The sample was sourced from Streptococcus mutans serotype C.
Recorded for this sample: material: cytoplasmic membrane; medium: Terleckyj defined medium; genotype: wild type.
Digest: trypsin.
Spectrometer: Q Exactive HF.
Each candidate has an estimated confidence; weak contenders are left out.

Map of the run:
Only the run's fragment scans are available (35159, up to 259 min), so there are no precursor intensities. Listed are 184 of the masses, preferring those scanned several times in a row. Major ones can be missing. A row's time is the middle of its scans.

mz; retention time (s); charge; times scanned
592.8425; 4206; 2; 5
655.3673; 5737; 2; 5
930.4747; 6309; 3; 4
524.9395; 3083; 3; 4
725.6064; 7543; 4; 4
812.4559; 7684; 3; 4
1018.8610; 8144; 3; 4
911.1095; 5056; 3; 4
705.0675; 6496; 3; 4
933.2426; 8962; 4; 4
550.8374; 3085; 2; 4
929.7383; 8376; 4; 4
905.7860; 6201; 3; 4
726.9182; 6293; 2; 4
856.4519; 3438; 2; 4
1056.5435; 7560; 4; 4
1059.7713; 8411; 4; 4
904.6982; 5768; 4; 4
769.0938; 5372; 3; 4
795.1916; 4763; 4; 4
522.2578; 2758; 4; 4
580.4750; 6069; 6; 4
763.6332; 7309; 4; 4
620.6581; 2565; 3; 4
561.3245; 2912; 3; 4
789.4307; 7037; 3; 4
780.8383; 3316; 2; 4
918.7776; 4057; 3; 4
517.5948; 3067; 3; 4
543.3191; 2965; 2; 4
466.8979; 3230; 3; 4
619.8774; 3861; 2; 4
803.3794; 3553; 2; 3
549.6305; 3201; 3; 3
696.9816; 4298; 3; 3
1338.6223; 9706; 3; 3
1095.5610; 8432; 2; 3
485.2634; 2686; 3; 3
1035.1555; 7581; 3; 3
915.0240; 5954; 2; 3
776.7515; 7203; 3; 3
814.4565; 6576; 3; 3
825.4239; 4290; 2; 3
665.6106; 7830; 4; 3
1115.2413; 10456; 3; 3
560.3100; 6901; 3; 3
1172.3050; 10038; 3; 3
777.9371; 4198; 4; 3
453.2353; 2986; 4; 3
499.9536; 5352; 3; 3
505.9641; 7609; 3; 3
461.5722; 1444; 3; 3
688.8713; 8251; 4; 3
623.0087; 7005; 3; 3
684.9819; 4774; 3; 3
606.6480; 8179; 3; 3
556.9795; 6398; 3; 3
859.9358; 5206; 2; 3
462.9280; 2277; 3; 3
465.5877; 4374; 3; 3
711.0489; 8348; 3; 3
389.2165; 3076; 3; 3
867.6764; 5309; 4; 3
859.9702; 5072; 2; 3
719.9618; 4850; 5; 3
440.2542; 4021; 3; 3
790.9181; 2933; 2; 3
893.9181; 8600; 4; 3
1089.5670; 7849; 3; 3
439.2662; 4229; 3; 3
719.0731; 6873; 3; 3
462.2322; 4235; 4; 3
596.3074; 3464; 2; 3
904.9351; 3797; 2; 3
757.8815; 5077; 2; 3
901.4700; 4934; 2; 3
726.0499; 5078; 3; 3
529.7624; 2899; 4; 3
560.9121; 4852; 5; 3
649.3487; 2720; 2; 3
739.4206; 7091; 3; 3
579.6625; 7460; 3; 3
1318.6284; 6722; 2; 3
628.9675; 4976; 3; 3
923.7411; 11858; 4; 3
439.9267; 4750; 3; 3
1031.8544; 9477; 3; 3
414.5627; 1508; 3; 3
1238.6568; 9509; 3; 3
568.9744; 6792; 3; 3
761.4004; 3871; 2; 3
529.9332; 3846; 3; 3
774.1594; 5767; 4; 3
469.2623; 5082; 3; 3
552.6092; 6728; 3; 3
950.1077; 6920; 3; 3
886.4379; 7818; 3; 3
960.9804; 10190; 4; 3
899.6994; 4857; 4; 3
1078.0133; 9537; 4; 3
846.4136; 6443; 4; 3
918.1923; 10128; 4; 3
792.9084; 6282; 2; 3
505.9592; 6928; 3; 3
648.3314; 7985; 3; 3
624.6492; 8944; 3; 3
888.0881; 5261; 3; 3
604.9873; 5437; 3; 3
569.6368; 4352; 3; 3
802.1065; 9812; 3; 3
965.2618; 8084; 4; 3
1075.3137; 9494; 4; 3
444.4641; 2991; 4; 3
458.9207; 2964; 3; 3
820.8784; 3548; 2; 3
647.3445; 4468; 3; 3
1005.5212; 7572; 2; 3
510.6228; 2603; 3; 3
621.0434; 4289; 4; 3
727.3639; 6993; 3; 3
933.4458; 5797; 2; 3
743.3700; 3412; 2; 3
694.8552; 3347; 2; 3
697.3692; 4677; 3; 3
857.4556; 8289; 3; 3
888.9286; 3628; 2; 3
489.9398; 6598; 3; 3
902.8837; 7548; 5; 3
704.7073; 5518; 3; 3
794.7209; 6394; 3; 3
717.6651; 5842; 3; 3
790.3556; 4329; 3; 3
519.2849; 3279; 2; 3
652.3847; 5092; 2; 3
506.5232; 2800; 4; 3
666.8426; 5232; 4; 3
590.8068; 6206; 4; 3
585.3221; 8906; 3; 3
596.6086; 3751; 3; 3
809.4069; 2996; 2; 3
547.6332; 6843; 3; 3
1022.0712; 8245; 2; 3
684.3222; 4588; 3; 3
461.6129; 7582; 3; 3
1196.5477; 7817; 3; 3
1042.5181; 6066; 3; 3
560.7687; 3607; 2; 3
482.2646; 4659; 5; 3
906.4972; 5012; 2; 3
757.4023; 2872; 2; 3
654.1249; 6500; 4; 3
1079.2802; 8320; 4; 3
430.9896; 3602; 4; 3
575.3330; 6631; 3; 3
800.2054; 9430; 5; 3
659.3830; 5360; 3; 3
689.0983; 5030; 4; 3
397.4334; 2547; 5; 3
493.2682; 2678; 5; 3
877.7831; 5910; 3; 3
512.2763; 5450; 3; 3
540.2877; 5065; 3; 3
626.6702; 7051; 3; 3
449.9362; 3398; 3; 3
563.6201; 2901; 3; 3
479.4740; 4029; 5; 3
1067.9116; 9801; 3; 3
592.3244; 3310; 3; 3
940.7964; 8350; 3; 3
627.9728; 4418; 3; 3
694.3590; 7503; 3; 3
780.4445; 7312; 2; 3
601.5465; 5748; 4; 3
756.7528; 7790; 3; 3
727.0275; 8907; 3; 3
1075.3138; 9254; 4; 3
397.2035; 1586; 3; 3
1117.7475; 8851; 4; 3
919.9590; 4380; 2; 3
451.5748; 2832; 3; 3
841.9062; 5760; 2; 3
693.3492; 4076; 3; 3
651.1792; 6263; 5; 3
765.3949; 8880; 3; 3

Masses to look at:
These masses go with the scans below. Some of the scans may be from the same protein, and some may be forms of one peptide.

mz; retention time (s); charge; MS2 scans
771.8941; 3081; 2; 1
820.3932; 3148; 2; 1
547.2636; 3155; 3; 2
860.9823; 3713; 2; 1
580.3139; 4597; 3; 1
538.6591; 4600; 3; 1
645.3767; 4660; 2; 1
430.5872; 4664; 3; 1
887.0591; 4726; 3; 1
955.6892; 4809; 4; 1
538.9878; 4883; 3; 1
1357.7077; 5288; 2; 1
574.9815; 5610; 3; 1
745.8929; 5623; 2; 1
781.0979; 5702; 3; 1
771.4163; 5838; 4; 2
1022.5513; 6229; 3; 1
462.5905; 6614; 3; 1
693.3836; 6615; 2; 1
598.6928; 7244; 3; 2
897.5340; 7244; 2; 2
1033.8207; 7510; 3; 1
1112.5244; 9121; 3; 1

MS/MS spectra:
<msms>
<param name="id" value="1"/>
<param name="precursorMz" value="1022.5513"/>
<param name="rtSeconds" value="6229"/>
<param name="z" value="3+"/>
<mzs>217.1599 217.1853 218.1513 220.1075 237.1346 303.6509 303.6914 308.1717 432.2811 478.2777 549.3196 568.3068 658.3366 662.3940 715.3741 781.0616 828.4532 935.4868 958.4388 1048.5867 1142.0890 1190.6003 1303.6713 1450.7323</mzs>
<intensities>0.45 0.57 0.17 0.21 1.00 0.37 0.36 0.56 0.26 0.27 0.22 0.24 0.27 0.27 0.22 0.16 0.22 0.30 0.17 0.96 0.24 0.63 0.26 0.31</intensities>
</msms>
Fragment ions:
y(4): 432.2811
y(11): 1190.6003
y(12): 1303.6713
y(13): 1450.7323
b(2): 237.1346
b(3): 308.1717
b(5): 478.2777
b(6): 549.3196
b(7): 662.3940
b(10): 935.4868
b(11): 1048.5867
internal PKDNI: 568.3068
internal PKDNIF: 715.3741
Top hit: VHAGLAIDTGIPKDNIFIMENGDVLALTK, probability 0.90

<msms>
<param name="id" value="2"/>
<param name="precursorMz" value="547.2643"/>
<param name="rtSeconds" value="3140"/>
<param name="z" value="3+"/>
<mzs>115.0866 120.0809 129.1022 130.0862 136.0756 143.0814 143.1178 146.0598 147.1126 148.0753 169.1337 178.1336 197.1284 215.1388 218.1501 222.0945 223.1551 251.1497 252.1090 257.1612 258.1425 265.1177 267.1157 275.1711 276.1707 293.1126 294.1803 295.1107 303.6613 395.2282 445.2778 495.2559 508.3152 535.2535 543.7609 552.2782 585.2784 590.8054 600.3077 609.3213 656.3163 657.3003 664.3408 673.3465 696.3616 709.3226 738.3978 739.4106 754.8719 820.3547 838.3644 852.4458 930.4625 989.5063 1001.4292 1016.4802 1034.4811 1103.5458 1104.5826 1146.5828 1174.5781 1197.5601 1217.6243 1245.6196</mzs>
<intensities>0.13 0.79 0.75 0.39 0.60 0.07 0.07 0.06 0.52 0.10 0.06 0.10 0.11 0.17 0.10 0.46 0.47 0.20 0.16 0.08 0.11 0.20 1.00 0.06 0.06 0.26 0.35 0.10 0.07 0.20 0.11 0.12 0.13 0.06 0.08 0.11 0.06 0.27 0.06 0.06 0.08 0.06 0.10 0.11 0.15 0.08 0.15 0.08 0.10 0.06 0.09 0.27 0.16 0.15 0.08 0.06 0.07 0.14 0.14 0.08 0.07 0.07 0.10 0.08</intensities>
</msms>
Fragment ions:
y(1): 147.1126
y(2): 294.1803
y(3): 395.2282
y(4): 508.3152
y(6): 738.3978
y(7): 852.4458
y(8): 989.5063
y(8)(2+): 495.2559
y(9): 1103.5458
y(9)(2+): 552.2782
y(11)(2+): 673.3465
y(12)(2+): 754.8719
b(2): 295.1107
y(1)-H2O: 129.1022
y(1)-NH3: 130.0862
y(2)-H2O: 276.1707
y(9)-NH3(2+): 543.7609
y(10)-NH3(2+): 600.3077
y(11)-H2O(2+): 664.3408
a(2): 267.1157
internal LT-H2O: 197.1284
internal LT: 215.1388
internal NH: 252.1090
internal YE-CO: 265.1177
internal YE: 293.1126
immonium F: 120.0809
immonium Y: 136.0756
Top hit: MYEINHNTELTFK, probability 0.99

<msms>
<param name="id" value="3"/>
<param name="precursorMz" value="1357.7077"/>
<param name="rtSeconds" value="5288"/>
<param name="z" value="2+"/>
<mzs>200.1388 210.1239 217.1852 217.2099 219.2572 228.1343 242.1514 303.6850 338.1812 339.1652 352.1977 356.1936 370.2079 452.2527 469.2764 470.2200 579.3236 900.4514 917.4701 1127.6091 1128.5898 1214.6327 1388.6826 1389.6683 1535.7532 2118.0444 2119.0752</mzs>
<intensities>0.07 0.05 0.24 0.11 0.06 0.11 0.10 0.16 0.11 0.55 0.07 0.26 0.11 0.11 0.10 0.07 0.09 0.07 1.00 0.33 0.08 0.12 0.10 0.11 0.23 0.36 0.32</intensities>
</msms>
Fragment ions:
y(9): 917.4701
y(11): 1127.6091
y(12): 1214.6327
y(14): 1388.6826
y(15): 1535.7532
y(21): 2118.0444
b(2): 228.1343
b(3): 356.1936
b(4): 469.2764
y(9)-NH3: 900.4514
b(2)-H2O: 210.1239
b(3)-H2O: 338.1812
b(3)-NH3: 339.1652
b(4)-NH3: 452.2527
b(5)-H2O: 579.3236
a(2): 200.1388
internal QL: 242.1514
internal QLQ: 370.2079
Top hit: QVQLQPGDTVIFSSSPIPGNTTSVNK, probability 0.90

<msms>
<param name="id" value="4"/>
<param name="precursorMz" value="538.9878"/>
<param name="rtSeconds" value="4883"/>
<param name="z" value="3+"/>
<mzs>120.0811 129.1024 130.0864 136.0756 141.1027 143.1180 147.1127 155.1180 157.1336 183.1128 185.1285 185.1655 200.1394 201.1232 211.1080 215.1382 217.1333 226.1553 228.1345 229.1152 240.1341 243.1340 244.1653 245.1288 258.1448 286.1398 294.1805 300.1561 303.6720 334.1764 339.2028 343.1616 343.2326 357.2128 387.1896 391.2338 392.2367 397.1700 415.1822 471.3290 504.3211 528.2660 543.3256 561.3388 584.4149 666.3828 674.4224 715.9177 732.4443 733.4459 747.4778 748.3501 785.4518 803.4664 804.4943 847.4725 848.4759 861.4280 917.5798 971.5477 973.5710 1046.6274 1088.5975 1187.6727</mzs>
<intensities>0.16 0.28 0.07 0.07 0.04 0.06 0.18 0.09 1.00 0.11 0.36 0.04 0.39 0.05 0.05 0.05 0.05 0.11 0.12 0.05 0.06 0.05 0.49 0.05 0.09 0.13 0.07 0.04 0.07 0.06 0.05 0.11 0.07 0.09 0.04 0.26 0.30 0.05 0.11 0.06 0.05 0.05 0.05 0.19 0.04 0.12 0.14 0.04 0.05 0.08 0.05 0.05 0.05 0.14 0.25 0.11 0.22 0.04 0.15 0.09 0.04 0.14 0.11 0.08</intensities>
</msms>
Fragment ions:
y(1): 147.1127
y(2): 244.1653
y(3): 343.2326
y(4): 471.3290
y(5): 584.4149
y(6): 747.4778
y(7): 804.4943
y(8): 917.5798
y(9): 1046.6274
y(12)(2+): 666.3828
y(13)(2+): 715.9177
b(2): 185.1285
y(1)-H2O: 129.1024
y(1)-NH3: 130.0864
y(2)-H2O: 226.1553
a(2): 157.1336
internal N(+0.98)GI: 286.1398
internal GIE: 300.1561
internal LGY: 334.1764
internal N(+0.98)GIE: 415.1822
internal YIKV: 504.3211
immonium Y: 136.0756
Top hit: AIVN(+0.98)GIELGYIKVPK, probability 0.90

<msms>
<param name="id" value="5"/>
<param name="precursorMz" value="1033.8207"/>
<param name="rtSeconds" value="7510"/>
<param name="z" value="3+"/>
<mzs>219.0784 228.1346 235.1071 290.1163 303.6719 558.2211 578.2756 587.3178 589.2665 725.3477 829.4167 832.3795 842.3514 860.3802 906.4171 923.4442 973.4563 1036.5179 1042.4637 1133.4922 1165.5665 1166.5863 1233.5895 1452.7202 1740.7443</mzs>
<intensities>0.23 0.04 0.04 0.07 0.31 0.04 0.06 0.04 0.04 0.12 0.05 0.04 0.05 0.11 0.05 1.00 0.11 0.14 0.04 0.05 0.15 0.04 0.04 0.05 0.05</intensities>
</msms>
Fragment ions:
y(5): 578.2756
y(6): 725.3477
y(8): 923.4442
y(9): 1036.5179
y(10): 1165.5665
b(2): 219.0784
b(3): 290.1163
b(6): 589.2665
b(9): 860.3802
b(10): 973.4563
b(11): 1133.4922
y(8)-NH3: 906.4171
a(9): 832.3795
Top hit: M(+15.99)AALGEDGVLC(+57.02)LLSDSTNAEIPTFTNSEK, probability 0.90

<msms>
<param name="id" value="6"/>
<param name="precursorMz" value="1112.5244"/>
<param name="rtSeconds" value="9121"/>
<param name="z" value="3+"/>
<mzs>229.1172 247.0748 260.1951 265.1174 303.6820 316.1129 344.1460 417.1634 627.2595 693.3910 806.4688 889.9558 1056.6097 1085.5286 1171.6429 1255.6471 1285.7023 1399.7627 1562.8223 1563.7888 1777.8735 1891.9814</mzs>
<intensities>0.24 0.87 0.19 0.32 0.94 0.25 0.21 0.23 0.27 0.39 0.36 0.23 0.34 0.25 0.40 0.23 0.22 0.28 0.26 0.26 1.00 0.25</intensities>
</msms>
Fragment ions:
y(2): 260.1951
y(12): 1562.8223
b(2): 265.1174
Top hit: YTESKQDEMILDFDGTEINYPRNEWLK isolated at M+1, probability 0.55; or something unlisted, probability 0.45

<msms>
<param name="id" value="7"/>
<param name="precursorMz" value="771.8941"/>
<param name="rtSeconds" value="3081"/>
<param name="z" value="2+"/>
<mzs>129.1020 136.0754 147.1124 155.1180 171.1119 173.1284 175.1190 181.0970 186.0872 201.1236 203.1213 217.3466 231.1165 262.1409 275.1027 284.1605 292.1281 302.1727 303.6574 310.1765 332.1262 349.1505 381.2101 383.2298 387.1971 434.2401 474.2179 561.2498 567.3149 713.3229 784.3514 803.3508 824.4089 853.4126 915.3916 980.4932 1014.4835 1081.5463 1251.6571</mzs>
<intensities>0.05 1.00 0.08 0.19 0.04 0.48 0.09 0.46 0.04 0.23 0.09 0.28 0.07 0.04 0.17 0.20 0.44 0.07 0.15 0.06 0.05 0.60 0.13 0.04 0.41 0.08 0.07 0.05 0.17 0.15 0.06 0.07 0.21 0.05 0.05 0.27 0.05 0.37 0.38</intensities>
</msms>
Fragment ions:
y(1): 147.1124
y(2): 310.1765
y(3): 381.2101
y(5): 567.3149
y(7): 824.4089
y(9): 980.4932
y(10): 1081.5463
y(12): 1251.6571
b(2): 292.1281
b(3): 349.1505
y(1)-H2O: 129.1020
b(2)-NH3: 275.1027
b(3)-NH3: 332.1262
internal GI: 171.1119
internal QG: 186.0872
immonium Y: 136.0754
Top hit: YQGITGVQESVAYK, probability 0.99

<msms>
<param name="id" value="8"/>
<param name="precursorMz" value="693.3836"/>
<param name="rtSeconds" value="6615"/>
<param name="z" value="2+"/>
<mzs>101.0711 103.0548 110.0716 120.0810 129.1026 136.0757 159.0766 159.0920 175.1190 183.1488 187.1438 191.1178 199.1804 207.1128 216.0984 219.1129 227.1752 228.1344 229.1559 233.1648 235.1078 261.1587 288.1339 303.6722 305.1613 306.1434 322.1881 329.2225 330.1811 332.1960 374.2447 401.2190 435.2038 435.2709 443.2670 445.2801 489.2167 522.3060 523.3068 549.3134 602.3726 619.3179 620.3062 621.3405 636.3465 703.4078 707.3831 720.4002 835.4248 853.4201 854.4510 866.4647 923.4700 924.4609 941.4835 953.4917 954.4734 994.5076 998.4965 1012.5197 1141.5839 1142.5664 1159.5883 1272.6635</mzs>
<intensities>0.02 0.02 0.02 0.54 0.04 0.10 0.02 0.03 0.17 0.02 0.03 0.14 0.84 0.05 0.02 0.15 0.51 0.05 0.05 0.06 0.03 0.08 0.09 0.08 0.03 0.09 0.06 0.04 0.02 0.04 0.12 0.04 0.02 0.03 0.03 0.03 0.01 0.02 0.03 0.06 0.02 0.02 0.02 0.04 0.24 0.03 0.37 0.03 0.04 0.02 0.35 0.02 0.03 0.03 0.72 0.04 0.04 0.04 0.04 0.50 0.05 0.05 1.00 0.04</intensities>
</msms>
Fragment ions:
y(1): 175.1190
y(2): 322.1881
y(3): 435.2709
y(4): 549.3134
y(5): 636.3465
y(6): 707.3831
y(7): 854.4510
y(8): 941.4835
y(9): 1012.5197
y(10): 1159.5883
y(11): 1272.6635
b(2): 227.1752
b(3): 374.2447
b(4): 445.2801
y(2)-NH3: 305.1613
y(5)-NH3: 619.3179
y(8)-H2O: 923.4700
y(8)-NH3: 924.4609
y(9)-H2O: 994.5076
y(10)-H2O: 1141.5839
y(10)-NH3: 1142.5664
a(2): 199.1804
internal AS: 159.0766
internal FA-CO: 191.1178
internal SF-CO: 207.1128
internal FA: 219.1129
internal NI: 228.1344
internal IF-CO: 233.1648
internal SF: 235.1078
internal IF: 261.1587
internal FAS-H2O: 288.1339
internal FAS: 306.1434
internal IFA: 332.1960
immonium F: 120.0810
Top hit: IIFASFASNIFR, probability 0.99

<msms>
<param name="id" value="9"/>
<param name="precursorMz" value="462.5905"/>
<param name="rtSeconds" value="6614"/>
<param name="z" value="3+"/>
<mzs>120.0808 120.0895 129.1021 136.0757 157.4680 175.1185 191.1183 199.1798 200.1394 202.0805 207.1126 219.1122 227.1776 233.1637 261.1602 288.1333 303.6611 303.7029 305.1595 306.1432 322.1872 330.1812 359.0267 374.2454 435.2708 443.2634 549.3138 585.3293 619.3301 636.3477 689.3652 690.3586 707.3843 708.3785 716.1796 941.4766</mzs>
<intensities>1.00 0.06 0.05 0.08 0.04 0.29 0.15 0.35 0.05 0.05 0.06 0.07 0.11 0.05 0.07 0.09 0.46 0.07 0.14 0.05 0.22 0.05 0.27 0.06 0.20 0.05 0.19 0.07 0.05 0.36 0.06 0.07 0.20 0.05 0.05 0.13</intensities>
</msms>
Same neutral mass as scan 8, in a different charge state and at about the same time. The peaks in common include scan 8's b(3), y(1), y(2), y(3), y(4), y(5), y(6) and y(8).
Fragment ions:
y(1): 175.1185
y(2): 322.1872
y(3): 435.2708
y(4): 549.3138
y(5): 636.3477
y(6): 707.3843
y(8): 941.4766
b(2): 227.1776
b(3): 374.2454
y(2)-NH3: 305.1595
y(6)-H2O: 689.3652
y(6)-NH3: 690.3586
a(2): 199.1798
internal FA-CO: 191.1183
internal SN: 202.0805
internal FA: 219.1122
internal IF-CO: 233.1637
internal IF: 261.1602
internal FAS-H2O: 288.1333
internal FAS: 306.1432
immonium F: 120.0808
Top hit: IIFASFASNIFR, probability 0.99

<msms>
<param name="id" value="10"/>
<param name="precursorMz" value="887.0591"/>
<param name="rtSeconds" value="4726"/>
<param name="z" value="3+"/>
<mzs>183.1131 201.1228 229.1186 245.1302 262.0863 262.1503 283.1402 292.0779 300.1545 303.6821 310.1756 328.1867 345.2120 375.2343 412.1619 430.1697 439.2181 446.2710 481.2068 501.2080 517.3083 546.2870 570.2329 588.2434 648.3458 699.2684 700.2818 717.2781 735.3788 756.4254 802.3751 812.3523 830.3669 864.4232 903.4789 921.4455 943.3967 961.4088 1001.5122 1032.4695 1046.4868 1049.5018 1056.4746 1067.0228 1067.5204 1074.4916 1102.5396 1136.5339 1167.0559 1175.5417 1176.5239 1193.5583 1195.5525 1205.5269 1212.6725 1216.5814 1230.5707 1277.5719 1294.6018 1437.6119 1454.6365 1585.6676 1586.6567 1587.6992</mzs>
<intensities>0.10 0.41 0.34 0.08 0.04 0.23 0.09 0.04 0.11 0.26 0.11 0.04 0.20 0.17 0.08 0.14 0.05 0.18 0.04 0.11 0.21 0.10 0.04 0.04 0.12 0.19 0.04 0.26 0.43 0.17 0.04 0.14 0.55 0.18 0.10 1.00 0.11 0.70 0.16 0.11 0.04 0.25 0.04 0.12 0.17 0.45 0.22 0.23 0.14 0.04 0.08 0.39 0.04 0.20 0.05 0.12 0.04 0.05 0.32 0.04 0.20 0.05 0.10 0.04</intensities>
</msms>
Fragment ions:
y(2): 262.1503
y(3): 375.2343
y(4): 446.2710
y(5): 517.3083
y(6): 648.3458
y(7): 735.3788
y(8): 864.4232
y(9): 921.4455
y(10): 1049.5018
y(11): 1136.5339
y(12): 1193.5583
y(13): 1294.6018
y(14): 1454.6365
y(15): 1585.6676
b(3): 430.1697
b(4): 501.2080
b(5): 588.2434
b(6): 717.2781
b(7): 830.3669
b(8): 961.4088
b(8)(2+): 481.2068
b(9): 1074.4916
b(10): 1205.5269
y(10)-NH3: 1032.4695
y(12)-H2O: 1175.5417
y(12)-NH3: 1176.5239
y(13)-NH3: 1277.5719
y(14)-NH3: 1437.6119
b(3)-H2O: 412.1619
b(5)-H2O: 570.2329
b(6)-H2O: 699.2684
b(7)-H2O: 812.3523
b(8)-H2O: 943.3967
b(9)-H2O: 1056.4746
a(7): 802.3751
internal LS-H2O: 183.1131
internal LS: 201.1228
internal IM: 245.1302
internal C(+57.02)T: 262.0863
internal MC(+57.02): 292.0779
Top hit: EYHASEIMIMC(+57.02)TGSQGESMAALSR, probability 0.99
Probably mixed in: EVVEAMC(+57.02)ENTERPVIFPISNPTK (3+), giving b(2) 229.1186, b(3) 328.1867, y(3) 345.2120, y(5) 546.2870, y(7) 756.4254

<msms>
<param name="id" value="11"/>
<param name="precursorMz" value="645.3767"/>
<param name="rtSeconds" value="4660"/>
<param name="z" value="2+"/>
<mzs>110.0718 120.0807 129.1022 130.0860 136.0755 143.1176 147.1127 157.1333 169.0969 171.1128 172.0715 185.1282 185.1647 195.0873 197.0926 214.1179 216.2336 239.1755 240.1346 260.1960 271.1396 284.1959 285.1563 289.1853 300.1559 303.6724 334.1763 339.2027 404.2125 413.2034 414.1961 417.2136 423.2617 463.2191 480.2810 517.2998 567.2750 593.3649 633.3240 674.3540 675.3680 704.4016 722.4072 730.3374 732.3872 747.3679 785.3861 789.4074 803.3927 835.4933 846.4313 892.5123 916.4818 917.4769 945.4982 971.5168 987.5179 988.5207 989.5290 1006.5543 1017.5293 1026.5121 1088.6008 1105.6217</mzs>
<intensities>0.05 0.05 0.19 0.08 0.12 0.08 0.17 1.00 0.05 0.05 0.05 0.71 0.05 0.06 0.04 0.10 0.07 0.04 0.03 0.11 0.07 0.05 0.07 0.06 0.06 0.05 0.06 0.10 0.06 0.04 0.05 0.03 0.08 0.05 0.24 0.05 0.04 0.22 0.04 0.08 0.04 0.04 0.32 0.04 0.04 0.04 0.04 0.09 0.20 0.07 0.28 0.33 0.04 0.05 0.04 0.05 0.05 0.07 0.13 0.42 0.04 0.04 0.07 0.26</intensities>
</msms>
Fragment ions:
y(1): 147.1127
y(2): 260.1960
y(3): 423.2617
y(4): 480.2810
y(5): 593.3649
y(6): 722.4072
y(7): 835.4933
y(8): 892.5123
y(9): 1006.5543
y(10): 1105.6217
b(2): 185.1282
b(3): 284.1959
y(1)-H2O: 129.1022
y(1)-NH3: 130.0860
y(6)-H2O: 704.4016
y(9)-NH3: 989.5290
y(10)-NH3: 1088.6008
a(2): 157.1333
internal GI-CO: 143.1176
internal GI: 171.1128
internal NG: 172.0715
internal VN: 214.1179
internal VNG: 271.1396
internal NGI: 285.1563
internal GIE: 300.1559
internal LGY: 334.1763
internal NGIE: 414.1961
internal ELGY: 463.2191
immonium Y: 136.0755
Top hit: AIVNGIELGYIK, probability 0.99
Probably mixed in: DFKPDTVIAVGGGSALDAAK (3+), giving y(3) 289.1853, y(4) 404.2125, y(5) 517.2998, y(7) 675.3680, y(8) 732.3872, y(9) 789.4074, b(7) 803.3927, y(10) 846.4313, b(8) 916.4818, y(11) 945.4982, b(9) 987.5179

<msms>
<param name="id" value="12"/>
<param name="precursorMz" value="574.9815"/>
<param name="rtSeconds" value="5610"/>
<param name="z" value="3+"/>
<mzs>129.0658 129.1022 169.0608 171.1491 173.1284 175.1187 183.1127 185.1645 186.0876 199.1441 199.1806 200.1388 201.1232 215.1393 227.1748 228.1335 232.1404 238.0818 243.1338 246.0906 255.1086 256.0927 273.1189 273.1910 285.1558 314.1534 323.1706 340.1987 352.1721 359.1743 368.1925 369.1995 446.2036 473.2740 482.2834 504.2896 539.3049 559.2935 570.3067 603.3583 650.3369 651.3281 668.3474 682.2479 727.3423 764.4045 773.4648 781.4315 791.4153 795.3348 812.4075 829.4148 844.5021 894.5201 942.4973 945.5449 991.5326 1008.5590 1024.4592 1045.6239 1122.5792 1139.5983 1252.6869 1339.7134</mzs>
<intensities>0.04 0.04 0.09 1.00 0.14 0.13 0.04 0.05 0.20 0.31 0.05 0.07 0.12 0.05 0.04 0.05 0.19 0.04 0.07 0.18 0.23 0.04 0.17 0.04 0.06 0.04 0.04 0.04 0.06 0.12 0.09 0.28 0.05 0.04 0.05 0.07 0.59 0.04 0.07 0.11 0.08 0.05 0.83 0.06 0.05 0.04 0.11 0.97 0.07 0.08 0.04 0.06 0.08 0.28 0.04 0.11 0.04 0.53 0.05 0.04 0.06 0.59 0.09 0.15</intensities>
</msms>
Fragment ions:
y(1): 175.1187
y(2): 232.1404
y(3): 369.1995
y(4): 482.2834
y(5): 539.3049
y(6): 668.3474
y(7): 781.4315
y(8): 894.5201
y(9): 1008.5590
y(10): 1139.5983
y(10)(2+): 570.3067
y(11): 1252.6869
y(12): 1339.7134
b(2): 199.1441
y(3)-NH3: 352.1721
y(6)-H2O: 650.3369
y(7)-NH3: 764.4045
y(9)-NH3: 991.5326
y(10)-NH3: 1122.5792
a(2): 171.1491
internal SI-CO: 173.1284
internal SI-H2O: 183.1127
internal GQ: 186.0876
internal II-CO: 199.1806
internal NI-CO: 200.1388
internal SI: 201.1232
internal IE-CO: 215.1393
internal II: 227.1748
internal NI: 228.1335
internal IE: 243.1338
internal MN: 246.0906
internal GQS-H2O: 255.1086
internal GQS: 273.1189
internal VGQ: 285.1558
internal IMN: 359.1743
internal SIMN: 446.2036
Top hit: VVGQSIMNIIEGIHGR, probability 0.99

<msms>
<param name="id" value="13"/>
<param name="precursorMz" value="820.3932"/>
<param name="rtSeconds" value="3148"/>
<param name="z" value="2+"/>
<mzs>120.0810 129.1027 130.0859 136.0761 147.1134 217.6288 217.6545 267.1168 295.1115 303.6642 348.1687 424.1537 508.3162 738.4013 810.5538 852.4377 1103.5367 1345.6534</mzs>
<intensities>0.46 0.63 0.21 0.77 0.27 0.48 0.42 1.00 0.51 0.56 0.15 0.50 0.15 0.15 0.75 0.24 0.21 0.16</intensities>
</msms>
The same neutral mass as scan 2, in a different charge state and at about the same time. Shared peaks include that scan's b(2), y(1), y(4), y(6), y(7) and y(9).
Fragment ions:
y(1): 147.1134
y(4): 508.3162
y(6): 738.4013
y(7): 852.4377
y(9): 1103.5367
y(11): 1345.6534
b(2): 295.1115
b(3): 424.1537
y(1)-H2O: 129.1027
y(1)-NH3: 130.0859
a(2): 267.1168
immonium F: 120.0810
immonium Y: 136.0761
Top hit: MYEINHNTELTFK, probability 0.99

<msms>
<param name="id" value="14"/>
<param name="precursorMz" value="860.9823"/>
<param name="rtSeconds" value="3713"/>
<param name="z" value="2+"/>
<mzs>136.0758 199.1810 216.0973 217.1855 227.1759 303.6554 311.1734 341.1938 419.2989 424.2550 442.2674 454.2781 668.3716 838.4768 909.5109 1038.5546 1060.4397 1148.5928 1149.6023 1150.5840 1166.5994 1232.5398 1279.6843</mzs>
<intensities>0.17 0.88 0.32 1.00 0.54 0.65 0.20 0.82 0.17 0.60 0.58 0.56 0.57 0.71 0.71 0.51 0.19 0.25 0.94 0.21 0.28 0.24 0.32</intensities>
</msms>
Fragment ions:
y(3): 341.1938
y(4): 454.2781
y(8): 838.4768
y(9): 909.5109
y(10): 1038.5546
y(11): 1166.5994
y(12): 1279.6843
b(2): 227.1759
b(4): 442.2674
y(11)-H2O: 1148.5928
y(11)-NH3: 1149.6023
b(4)-H2O: 424.2550
a(2): 199.1810
internal NT: 216.0973
Top hit: LINTIQEAGVEVIHGK, probability 0.99

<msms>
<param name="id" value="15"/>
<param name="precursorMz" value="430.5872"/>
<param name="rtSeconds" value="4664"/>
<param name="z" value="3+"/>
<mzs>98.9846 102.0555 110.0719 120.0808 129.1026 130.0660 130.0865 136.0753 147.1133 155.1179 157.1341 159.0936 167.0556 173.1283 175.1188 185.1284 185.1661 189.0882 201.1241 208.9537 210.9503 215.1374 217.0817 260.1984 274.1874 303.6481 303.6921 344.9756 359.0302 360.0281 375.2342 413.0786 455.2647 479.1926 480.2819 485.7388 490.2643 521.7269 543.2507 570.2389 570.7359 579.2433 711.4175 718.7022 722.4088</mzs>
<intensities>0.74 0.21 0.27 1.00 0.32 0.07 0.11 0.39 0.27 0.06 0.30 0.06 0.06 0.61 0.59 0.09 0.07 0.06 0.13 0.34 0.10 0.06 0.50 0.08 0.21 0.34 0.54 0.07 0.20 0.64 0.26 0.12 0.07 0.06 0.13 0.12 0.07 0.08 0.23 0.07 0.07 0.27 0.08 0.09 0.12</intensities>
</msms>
The same neutral mass as scan 11, in a different charge state and at about the same time. The peaks in common include scan 11's b(2), y(1), y(2), y(4) and y(6).
Fragment ions:
y(1): 147.1133
y(2): 260.1984
y(4): 480.2819
y(6): 722.4088
b(2): 185.1284
b(5): 455.2647
y(1)-H2O: 129.1026
y(1)-NH3: 130.0865
a(2): 157.1341
immonium E: 102.0555
immonium Y: 136.0753
Top hit: AIVNGIELGYIK, probability 0.90

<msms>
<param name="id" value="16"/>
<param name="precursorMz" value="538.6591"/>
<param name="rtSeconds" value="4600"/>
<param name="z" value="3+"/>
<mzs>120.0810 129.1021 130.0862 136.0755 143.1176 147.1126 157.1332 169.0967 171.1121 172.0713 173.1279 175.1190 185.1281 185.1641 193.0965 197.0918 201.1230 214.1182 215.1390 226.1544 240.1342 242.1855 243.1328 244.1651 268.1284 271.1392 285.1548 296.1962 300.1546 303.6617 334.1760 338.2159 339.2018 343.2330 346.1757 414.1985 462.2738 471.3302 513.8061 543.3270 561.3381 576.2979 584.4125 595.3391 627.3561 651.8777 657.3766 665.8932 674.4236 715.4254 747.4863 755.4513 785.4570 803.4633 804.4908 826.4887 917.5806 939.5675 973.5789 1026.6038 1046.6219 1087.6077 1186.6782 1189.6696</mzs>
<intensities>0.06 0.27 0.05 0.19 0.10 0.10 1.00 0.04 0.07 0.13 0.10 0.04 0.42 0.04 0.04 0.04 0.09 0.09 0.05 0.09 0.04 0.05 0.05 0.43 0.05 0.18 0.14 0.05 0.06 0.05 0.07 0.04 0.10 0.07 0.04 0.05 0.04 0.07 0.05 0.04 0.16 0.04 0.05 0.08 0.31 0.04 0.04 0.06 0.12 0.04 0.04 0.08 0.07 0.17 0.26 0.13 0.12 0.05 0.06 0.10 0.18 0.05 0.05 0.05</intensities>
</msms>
Relative to scan 4, the neutral mass is about 0.99 Da lighter. The peaks in common include that scan's y(1), y(2), y(3), y(4), y(5), y(7), y(8) and y(9). Moved by the same mass, divided by the ion's charge: scan 4's y(12)(2+) to 665.8932, y(13)(2+) to 715.4254.
Fragment ions:
y(1): 147.1126
y(2): 244.1651
y(3): 343.2330
y(4): 471.3302
y(5): 584.4125
y(7): 804.4908
y(8): 917.5806
y(9): 1046.6219
y(12)(2+): 665.8932
y(13)(2+): 715.4254
b(2): 185.1281
y(1)-H2O: 129.1021
y(1)-NH3: 130.0862
y(2)-H2O: 226.1544
y(12)-NH3(2+): 657.3766
a(2): 157.1332
internal GI-CO: 143.1176
internal GI: 171.1121
internal NG: 172.0713
internal VN: 214.1182
internal IE-CO: 215.1390
internal IK: 242.1855
internal IE: 243.1328
internal VNG: 271.1392
internal NGI: 285.1548
internal GIE: 300.1546
internal LGY: 334.1760
internal NGIE: 414.1985
internal GYIK: 462.2738
immonium Y: 136.0755
Top hit: AIVNGIELGYIKVPK, probability 0.99
Probably mixed in: LSLLYSLAKPLNQR (3+), giving y(1) 175.1190, b(2) 201.1230, y(5) 627.3561, y(6) 755.4513, y(7) 826.4887, y(8) 939.5675, y(9) 1026.6038, y(10) 1189.6696

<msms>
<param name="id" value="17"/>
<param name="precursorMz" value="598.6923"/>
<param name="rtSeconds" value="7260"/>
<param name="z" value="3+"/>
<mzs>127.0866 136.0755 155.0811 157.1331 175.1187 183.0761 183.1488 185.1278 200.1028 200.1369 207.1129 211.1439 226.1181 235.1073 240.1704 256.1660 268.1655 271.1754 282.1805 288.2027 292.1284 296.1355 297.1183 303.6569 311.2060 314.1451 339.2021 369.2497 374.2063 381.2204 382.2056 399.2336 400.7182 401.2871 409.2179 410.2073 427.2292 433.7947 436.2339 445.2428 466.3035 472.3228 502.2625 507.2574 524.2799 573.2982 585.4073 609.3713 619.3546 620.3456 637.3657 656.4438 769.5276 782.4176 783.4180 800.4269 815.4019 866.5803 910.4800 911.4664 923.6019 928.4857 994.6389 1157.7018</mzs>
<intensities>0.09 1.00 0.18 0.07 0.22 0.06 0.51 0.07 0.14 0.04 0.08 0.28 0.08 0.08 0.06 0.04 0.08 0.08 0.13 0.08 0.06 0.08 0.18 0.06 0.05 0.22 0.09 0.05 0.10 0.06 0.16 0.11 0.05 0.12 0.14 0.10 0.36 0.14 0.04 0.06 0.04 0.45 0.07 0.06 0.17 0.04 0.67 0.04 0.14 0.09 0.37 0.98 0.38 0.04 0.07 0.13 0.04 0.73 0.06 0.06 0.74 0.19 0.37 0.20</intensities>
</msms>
Fragment ions:
y(1): 175.1187
y(2): 288.2027
y(3): 401.2871
y(4): 472.3228
y(5): 585.4073
y(6): 656.4438
y(7): 769.5276
y(8): 866.5803
y(8)(2+): 433.7947
y(9): 923.6019
y(10): 994.6389
y(11): 1157.7018
b(2): 200.1028
b(3): 314.1451
b(4): 427.2292
b(5): 524.2799
b(6): 637.3657
b(7): 800.4269
b(9): 928.4857
y(2)-NH3: 271.1754
b(2)-NH3: 183.0761
b(3)-H2O: 296.1355
b(3)-NH3: 297.1183
b(4)-H2O: 409.2179
b(4)-NH3: 410.2073
b(5)-NH3: 507.2574
b(6)-H2O: 619.3546
b(7)-H2O: 782.4176
b(9)-H2O: 910.4800
b(9)-NH3: 911.4664
a(4): 399.2336
a(6): 609.3713
internal GP-CO: 127.0866
internal GP: 155.0811
internal LA-CO: 157.1331
internal IP-CO: 183.1488
internal LA: 185.1278
internal YA-CO: 207.1129
internal IP: 211.1439
internal AGP: 226.1181
internal YA: 235.1073
internal ALA: 256.1660
internal GPL: 268.1655
internal PLA: 282.1805
internal YAG: 292.1284
internal AGPL: 339.2021
internal LALA: 369.2497
internal PIY: 374.2063
internal PIYA: 445.2428
internal PLALA: 466.3035
internal PIYAG: 502.2625
immonium Y: 136.0755
Top hit: QANIPIYAGPLALALIR, probability 0.99

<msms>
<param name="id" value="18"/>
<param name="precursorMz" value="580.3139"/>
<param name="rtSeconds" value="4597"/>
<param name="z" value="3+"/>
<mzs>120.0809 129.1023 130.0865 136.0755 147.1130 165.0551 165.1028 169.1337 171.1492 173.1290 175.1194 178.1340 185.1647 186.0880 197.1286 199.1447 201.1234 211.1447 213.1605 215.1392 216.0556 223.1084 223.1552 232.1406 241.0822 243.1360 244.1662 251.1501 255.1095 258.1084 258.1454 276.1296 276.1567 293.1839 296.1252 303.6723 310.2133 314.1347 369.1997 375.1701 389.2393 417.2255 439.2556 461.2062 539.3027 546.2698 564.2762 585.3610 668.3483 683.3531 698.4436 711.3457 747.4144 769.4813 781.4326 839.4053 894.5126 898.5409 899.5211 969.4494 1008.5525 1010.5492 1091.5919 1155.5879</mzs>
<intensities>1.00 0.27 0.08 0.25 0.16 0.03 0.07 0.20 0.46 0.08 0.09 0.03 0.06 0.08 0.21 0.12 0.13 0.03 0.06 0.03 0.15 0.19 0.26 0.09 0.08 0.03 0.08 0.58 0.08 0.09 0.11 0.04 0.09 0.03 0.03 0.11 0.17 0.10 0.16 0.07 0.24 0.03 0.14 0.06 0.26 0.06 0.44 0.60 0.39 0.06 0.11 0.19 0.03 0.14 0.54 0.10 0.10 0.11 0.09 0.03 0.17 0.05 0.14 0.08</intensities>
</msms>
Compared with scan 12, this peptide measures about 16.00 Da heavier. The peaks in common include that scan's y(1), y(2), y(3), y(5), y(6), y(7), y(8) and y(9). Shifted by that mass: scan 12's y(10) to 1155.5879.
Fragment ions:
y(1): 175.1194
y(2): 232.1406
y(3): 369.1997
y(5): 539.3027
y(6): 668.3483
y(7): 781.4326
y(8): 894.5126
y(9): 1008.5525
y(10): 1155.5879
b(2): 199.1447
y(10)-CH4SO: 1091.5919
a(2): 171.1492
internal IM(+15.99)N: 375.1701
Top hit: VVGQSIM(+15.99)NIIEGIHGR, probability 0.99
Probably mixed in: HLPSEFQEALPVLEK (3+), giving y(1) 147.1130, b(2) 251.1501, y(2) 276.1567, y(3) 389.2393, b(5) 564.2762, y(5) 585.3610, y(6) 698.4436, b(6) 711.3457, y(7) 769.4813, b(7) 839.4053

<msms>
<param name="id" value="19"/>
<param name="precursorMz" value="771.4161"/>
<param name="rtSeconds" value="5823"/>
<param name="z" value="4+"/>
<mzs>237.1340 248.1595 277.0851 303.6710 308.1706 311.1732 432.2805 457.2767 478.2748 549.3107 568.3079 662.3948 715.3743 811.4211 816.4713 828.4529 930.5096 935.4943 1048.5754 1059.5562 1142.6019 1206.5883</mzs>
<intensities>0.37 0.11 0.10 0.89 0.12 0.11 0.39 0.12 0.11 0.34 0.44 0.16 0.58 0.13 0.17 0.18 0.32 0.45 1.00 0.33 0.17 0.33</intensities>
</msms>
Fragment ions:
y(2): 248.1595
y(4): 432.2805
y(8): 816.4713
y(9): 930.5096
y(10): 1059.5562
y(11): 1206.5883
b(2): 237.1340
b(3): 308.1706
b(5): 478.2748
b(6): 549.3107
b(7): 662.3948
b(10): 935.4943
b(11): 1048.5754
y(11)-CH4SO: 1142.6019
internal M(+15.99)E: 277.0851
internal PKDNI: 568.3079
internal PKDNIF: 715.3743
Top hit: VHAGLAIDTGIPKDNIFIM(+15.99)ENGDVLALTK isolated at M+1, probability 0.85; or something unlisted, probability 0.15

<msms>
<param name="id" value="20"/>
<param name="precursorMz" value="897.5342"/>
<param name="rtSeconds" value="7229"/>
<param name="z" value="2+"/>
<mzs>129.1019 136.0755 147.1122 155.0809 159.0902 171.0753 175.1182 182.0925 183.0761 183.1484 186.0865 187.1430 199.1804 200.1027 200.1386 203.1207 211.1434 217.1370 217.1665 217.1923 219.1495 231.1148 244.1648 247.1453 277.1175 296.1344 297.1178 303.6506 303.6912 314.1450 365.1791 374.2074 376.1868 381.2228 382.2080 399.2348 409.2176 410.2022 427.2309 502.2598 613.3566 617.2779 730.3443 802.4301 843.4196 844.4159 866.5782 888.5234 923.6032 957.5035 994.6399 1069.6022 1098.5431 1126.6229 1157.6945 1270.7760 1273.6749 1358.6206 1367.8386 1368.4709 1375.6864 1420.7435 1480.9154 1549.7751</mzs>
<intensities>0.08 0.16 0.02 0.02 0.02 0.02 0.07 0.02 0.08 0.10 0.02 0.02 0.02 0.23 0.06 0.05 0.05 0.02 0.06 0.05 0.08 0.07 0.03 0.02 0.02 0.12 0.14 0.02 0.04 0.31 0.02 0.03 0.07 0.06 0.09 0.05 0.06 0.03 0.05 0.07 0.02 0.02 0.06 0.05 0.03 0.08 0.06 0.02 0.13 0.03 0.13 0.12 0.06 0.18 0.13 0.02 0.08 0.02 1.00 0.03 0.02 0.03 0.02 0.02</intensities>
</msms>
The same neutral mass as scan 17, in a different charge state. Shared peaks include scan 17's b(2), b(3), b(4), y(1), y(8), y(9), y(10) and y(11).
Fragment ions:
y(1): 175.1182
y(8): 866.5782
y(9): 923.6032
y(10): 994.6399
y(11): 1157.6945
y(12): 1270.7760
y(13): 1367.8386
y(14): 1480.9154
b(2): 200.1027
b(3): 314.1450
b(4): 427.2309
b(2)-H2O: 182.0925
b(2)-NH3: 183.0761
b(3)-H2O: 296.1344
b(3)-NH3: 297.1178
b(4)-H2O: 409.2176
b(4)-NH3: 410.2022
a(4): 399.2348
precursor-H2O(2+): 888.5234
internal GP: 155.0809
internal IP-CO: 183.1484
internal AN: 186.0865
internal IP: 211.1434
internal PIY: 374.2074
immonium Y: 136.0755
Top hit: QANIPIYAGPLALALIR, probability 0.99

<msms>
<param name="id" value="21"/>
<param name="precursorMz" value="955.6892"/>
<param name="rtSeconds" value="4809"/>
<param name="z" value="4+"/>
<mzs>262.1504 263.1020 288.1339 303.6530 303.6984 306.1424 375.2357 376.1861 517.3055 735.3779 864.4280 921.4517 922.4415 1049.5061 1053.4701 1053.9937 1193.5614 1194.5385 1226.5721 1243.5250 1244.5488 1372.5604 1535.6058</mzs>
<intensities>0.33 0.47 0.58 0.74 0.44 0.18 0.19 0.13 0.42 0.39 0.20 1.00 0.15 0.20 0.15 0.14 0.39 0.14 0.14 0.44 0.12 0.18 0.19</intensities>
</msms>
Against scan 10, this peptide measures about 1160.57 Da heavier. The peaks in common include that scan's y(2), y(3), y(5), y(7), y(8), y(9), y(10) and y(12).
Fragment ions:
y(2): 262.1504
y(3): 375.2357
y(5): 517.3055
y(7): 735.3779
y(8): 864.4280
y(9): 921.4517
y(10): 1049.5061
y(12): 1193.5614
b(3): 306.1424
b(3)-H2O: 288.1339
Top hit: GTFIEPNEIKEYHASEIM(+15.99)IM(+15.99)C(+57.02)TGSQGESMAALSR, probability 0.90

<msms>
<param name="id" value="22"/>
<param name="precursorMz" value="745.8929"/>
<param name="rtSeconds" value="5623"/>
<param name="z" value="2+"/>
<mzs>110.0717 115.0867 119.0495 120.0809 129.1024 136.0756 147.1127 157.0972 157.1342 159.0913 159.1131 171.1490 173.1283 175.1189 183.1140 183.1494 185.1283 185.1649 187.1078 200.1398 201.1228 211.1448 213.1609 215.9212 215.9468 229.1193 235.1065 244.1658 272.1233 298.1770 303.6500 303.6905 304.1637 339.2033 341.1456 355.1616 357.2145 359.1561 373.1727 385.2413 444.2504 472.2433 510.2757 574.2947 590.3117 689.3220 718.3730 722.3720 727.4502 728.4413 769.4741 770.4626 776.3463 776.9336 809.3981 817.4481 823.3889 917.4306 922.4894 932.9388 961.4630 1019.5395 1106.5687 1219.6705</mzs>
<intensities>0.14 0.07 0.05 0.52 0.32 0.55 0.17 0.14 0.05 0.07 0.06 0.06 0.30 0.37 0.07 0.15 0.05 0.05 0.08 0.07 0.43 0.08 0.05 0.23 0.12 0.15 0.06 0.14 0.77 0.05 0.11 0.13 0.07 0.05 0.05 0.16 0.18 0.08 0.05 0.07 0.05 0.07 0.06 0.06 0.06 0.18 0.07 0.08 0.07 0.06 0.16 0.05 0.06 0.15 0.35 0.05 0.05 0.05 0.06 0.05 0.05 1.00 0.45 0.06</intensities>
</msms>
Fragment ions:
y(1): 147.1127
y(6): 722.3720
y(7): 809.3981
y(8): 922.4894
y(9): 1019.5395
y(9)(2+): 510.2757
y(10): 1106.5687
y(11): 1219.6705
b(2): 157.0972
b(3): 272.1233
b(5): 472.2433
y(2)-H2O: 200.1398
y(2)-NH3: 201.1228
a(2): 129.1024
internal LA-CO: 157.1342
internal PL-CO: 183.1494
internal LA: 185.1283
internal PL: 211.1448
internal DI: 229.1193
internal SF: 235.1065
internal ISP: 298.1770
internal GDIS: 373.1727
immonium F: 120.0809
Top hit: VGDISPLSFEDLAK, probability 0.99

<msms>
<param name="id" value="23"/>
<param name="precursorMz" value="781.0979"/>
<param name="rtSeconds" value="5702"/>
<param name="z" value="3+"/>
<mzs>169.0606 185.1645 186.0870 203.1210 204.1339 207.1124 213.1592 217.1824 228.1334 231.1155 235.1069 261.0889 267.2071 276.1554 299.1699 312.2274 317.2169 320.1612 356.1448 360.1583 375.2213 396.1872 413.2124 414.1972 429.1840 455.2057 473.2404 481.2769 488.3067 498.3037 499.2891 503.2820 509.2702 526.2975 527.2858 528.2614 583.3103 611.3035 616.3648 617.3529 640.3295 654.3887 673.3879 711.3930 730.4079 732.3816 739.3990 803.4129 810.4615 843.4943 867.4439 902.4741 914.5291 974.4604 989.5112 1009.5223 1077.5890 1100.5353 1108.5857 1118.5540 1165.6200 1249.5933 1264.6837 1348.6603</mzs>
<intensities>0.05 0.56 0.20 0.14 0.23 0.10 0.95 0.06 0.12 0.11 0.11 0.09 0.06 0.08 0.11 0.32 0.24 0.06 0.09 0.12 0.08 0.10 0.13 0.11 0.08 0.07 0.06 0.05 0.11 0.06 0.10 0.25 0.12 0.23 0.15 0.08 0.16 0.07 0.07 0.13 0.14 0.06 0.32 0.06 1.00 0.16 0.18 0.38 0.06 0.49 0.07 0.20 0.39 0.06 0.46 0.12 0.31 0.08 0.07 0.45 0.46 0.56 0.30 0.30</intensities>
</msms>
Fragment ions:
y(2): 204.1339
y(3): 317.2169
y(5): 503.2820
y(6): 616.3648
y(7): 673.3879
y(8): 730.4079
y(9): 843.4943
y(10): 914.5291
y(11): 1077.5890
y(13)(2+): 617.3529
b(2): 186.0870
b(3): 299.1699
b(4): 413.2124
b(5): 526.2975
b(6): 654.3887
b(9): 1009.5223
b(10): 1108.5857
b(11): 1165.6200
b(11)(2+): 583.3103
b(12): 1264.6837
b(2)-NH3: 169.0606
b(4)-NH3: 396.1872
b(5)-NH3: 509.2702
a(5): 498.3037
internal YA-CO: 207.1124
internal NI: 228.1334
internal YA: 235.1069
internal GVY: 320.1612
internal PEE: 356.1448
internal PEEVGV: 611.3035
Top hit: ANINLKPEEVGVYAIGGLGEIGK, probability 0.99
Probably mixed in: VLVMESVADELVEK (2+), giving b(2) 213.1592, y(2) 276.1554, b(3) 312.2274, y(3) 375.2213, y(4) 488.3067, y(7) 803.4129, y(9) 989.5112, y(10) 1118.5540, y(11) 1249.5933, y(12) 1348.6603

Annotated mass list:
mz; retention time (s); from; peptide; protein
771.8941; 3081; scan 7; YQGITGVQESVAYK; YehR family protein (A0AAX1K351)
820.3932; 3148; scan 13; MYEINHNTELTFK; rnj
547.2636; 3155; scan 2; MYEINHNTELTFK; rnj
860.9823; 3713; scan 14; LINTIQEAGVEVIHGK; rnj
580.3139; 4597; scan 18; VVGQSIM(+15.99)NIIEGIHGR; rnj
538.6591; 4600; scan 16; AIVNGIELGYIKVPK; rnj
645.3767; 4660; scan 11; AIVNGIELGYIK; rnj
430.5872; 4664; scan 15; AIVNGIELGYIK; rnj
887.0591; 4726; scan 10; EYHASEIMIMC(+57.02)TGSQGESMAALSR; rnj
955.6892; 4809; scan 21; GTFIEPNEIKEYHASEIM(+15.99)IM(+15.99)C(+57.02)TGSQGESMAALSR; rnj
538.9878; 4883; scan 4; AIVN(+0.98)GIELGYIKVPK; rnj
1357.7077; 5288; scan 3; QVQLQPGDTVIFSSSPIPGNTTSVNK; rnj
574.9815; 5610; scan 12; VVGQSIMNIIEGIHGR; rnj
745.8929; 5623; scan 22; VGDISPLSFEDLAK; ORF4
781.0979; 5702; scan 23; ANINLKPEEVGVYAIGGLGEIGK; rnj
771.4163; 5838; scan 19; VHAGLAIDTGIPKDNIFIM(+15.99)ENGDVLALTK isolated at M+1; rnj
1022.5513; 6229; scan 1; VHAGLAIDTGIPKDNIFIMENGDVLALTK; rnj
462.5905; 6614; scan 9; IIFASFASNIFR; rnj
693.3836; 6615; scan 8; IIFASFASNIFR; rnj
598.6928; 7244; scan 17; QANIPIYAGPLALALIR; rnj
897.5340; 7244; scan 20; QANIPIYAGPLALALIR; rnj
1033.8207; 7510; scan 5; M(+15.99)AALGEDGVLC(+57.02)LLSDSTNAEIPTFTNSEK; rnj
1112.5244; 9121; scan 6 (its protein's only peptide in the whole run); YTESKQDEMILDFDGTEINYPRNEWLK isolated at M+1 (uncertain); recD2, if the peptide is right (rests on one peptide)

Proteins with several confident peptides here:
- Scans 1, 2, 3, 4, 5, 8, 9, 10, 11, 12, 13, 14, 15, 16, 17, 18, 19, 20, 21 and 23: 13 peptides of Ribonuclease J (rnj, A0AAX1K145). These scans cover residues 2-24, 91-107, 121-133, 183-239, 264-312, 320-361 and 400-428 of its 560 residues.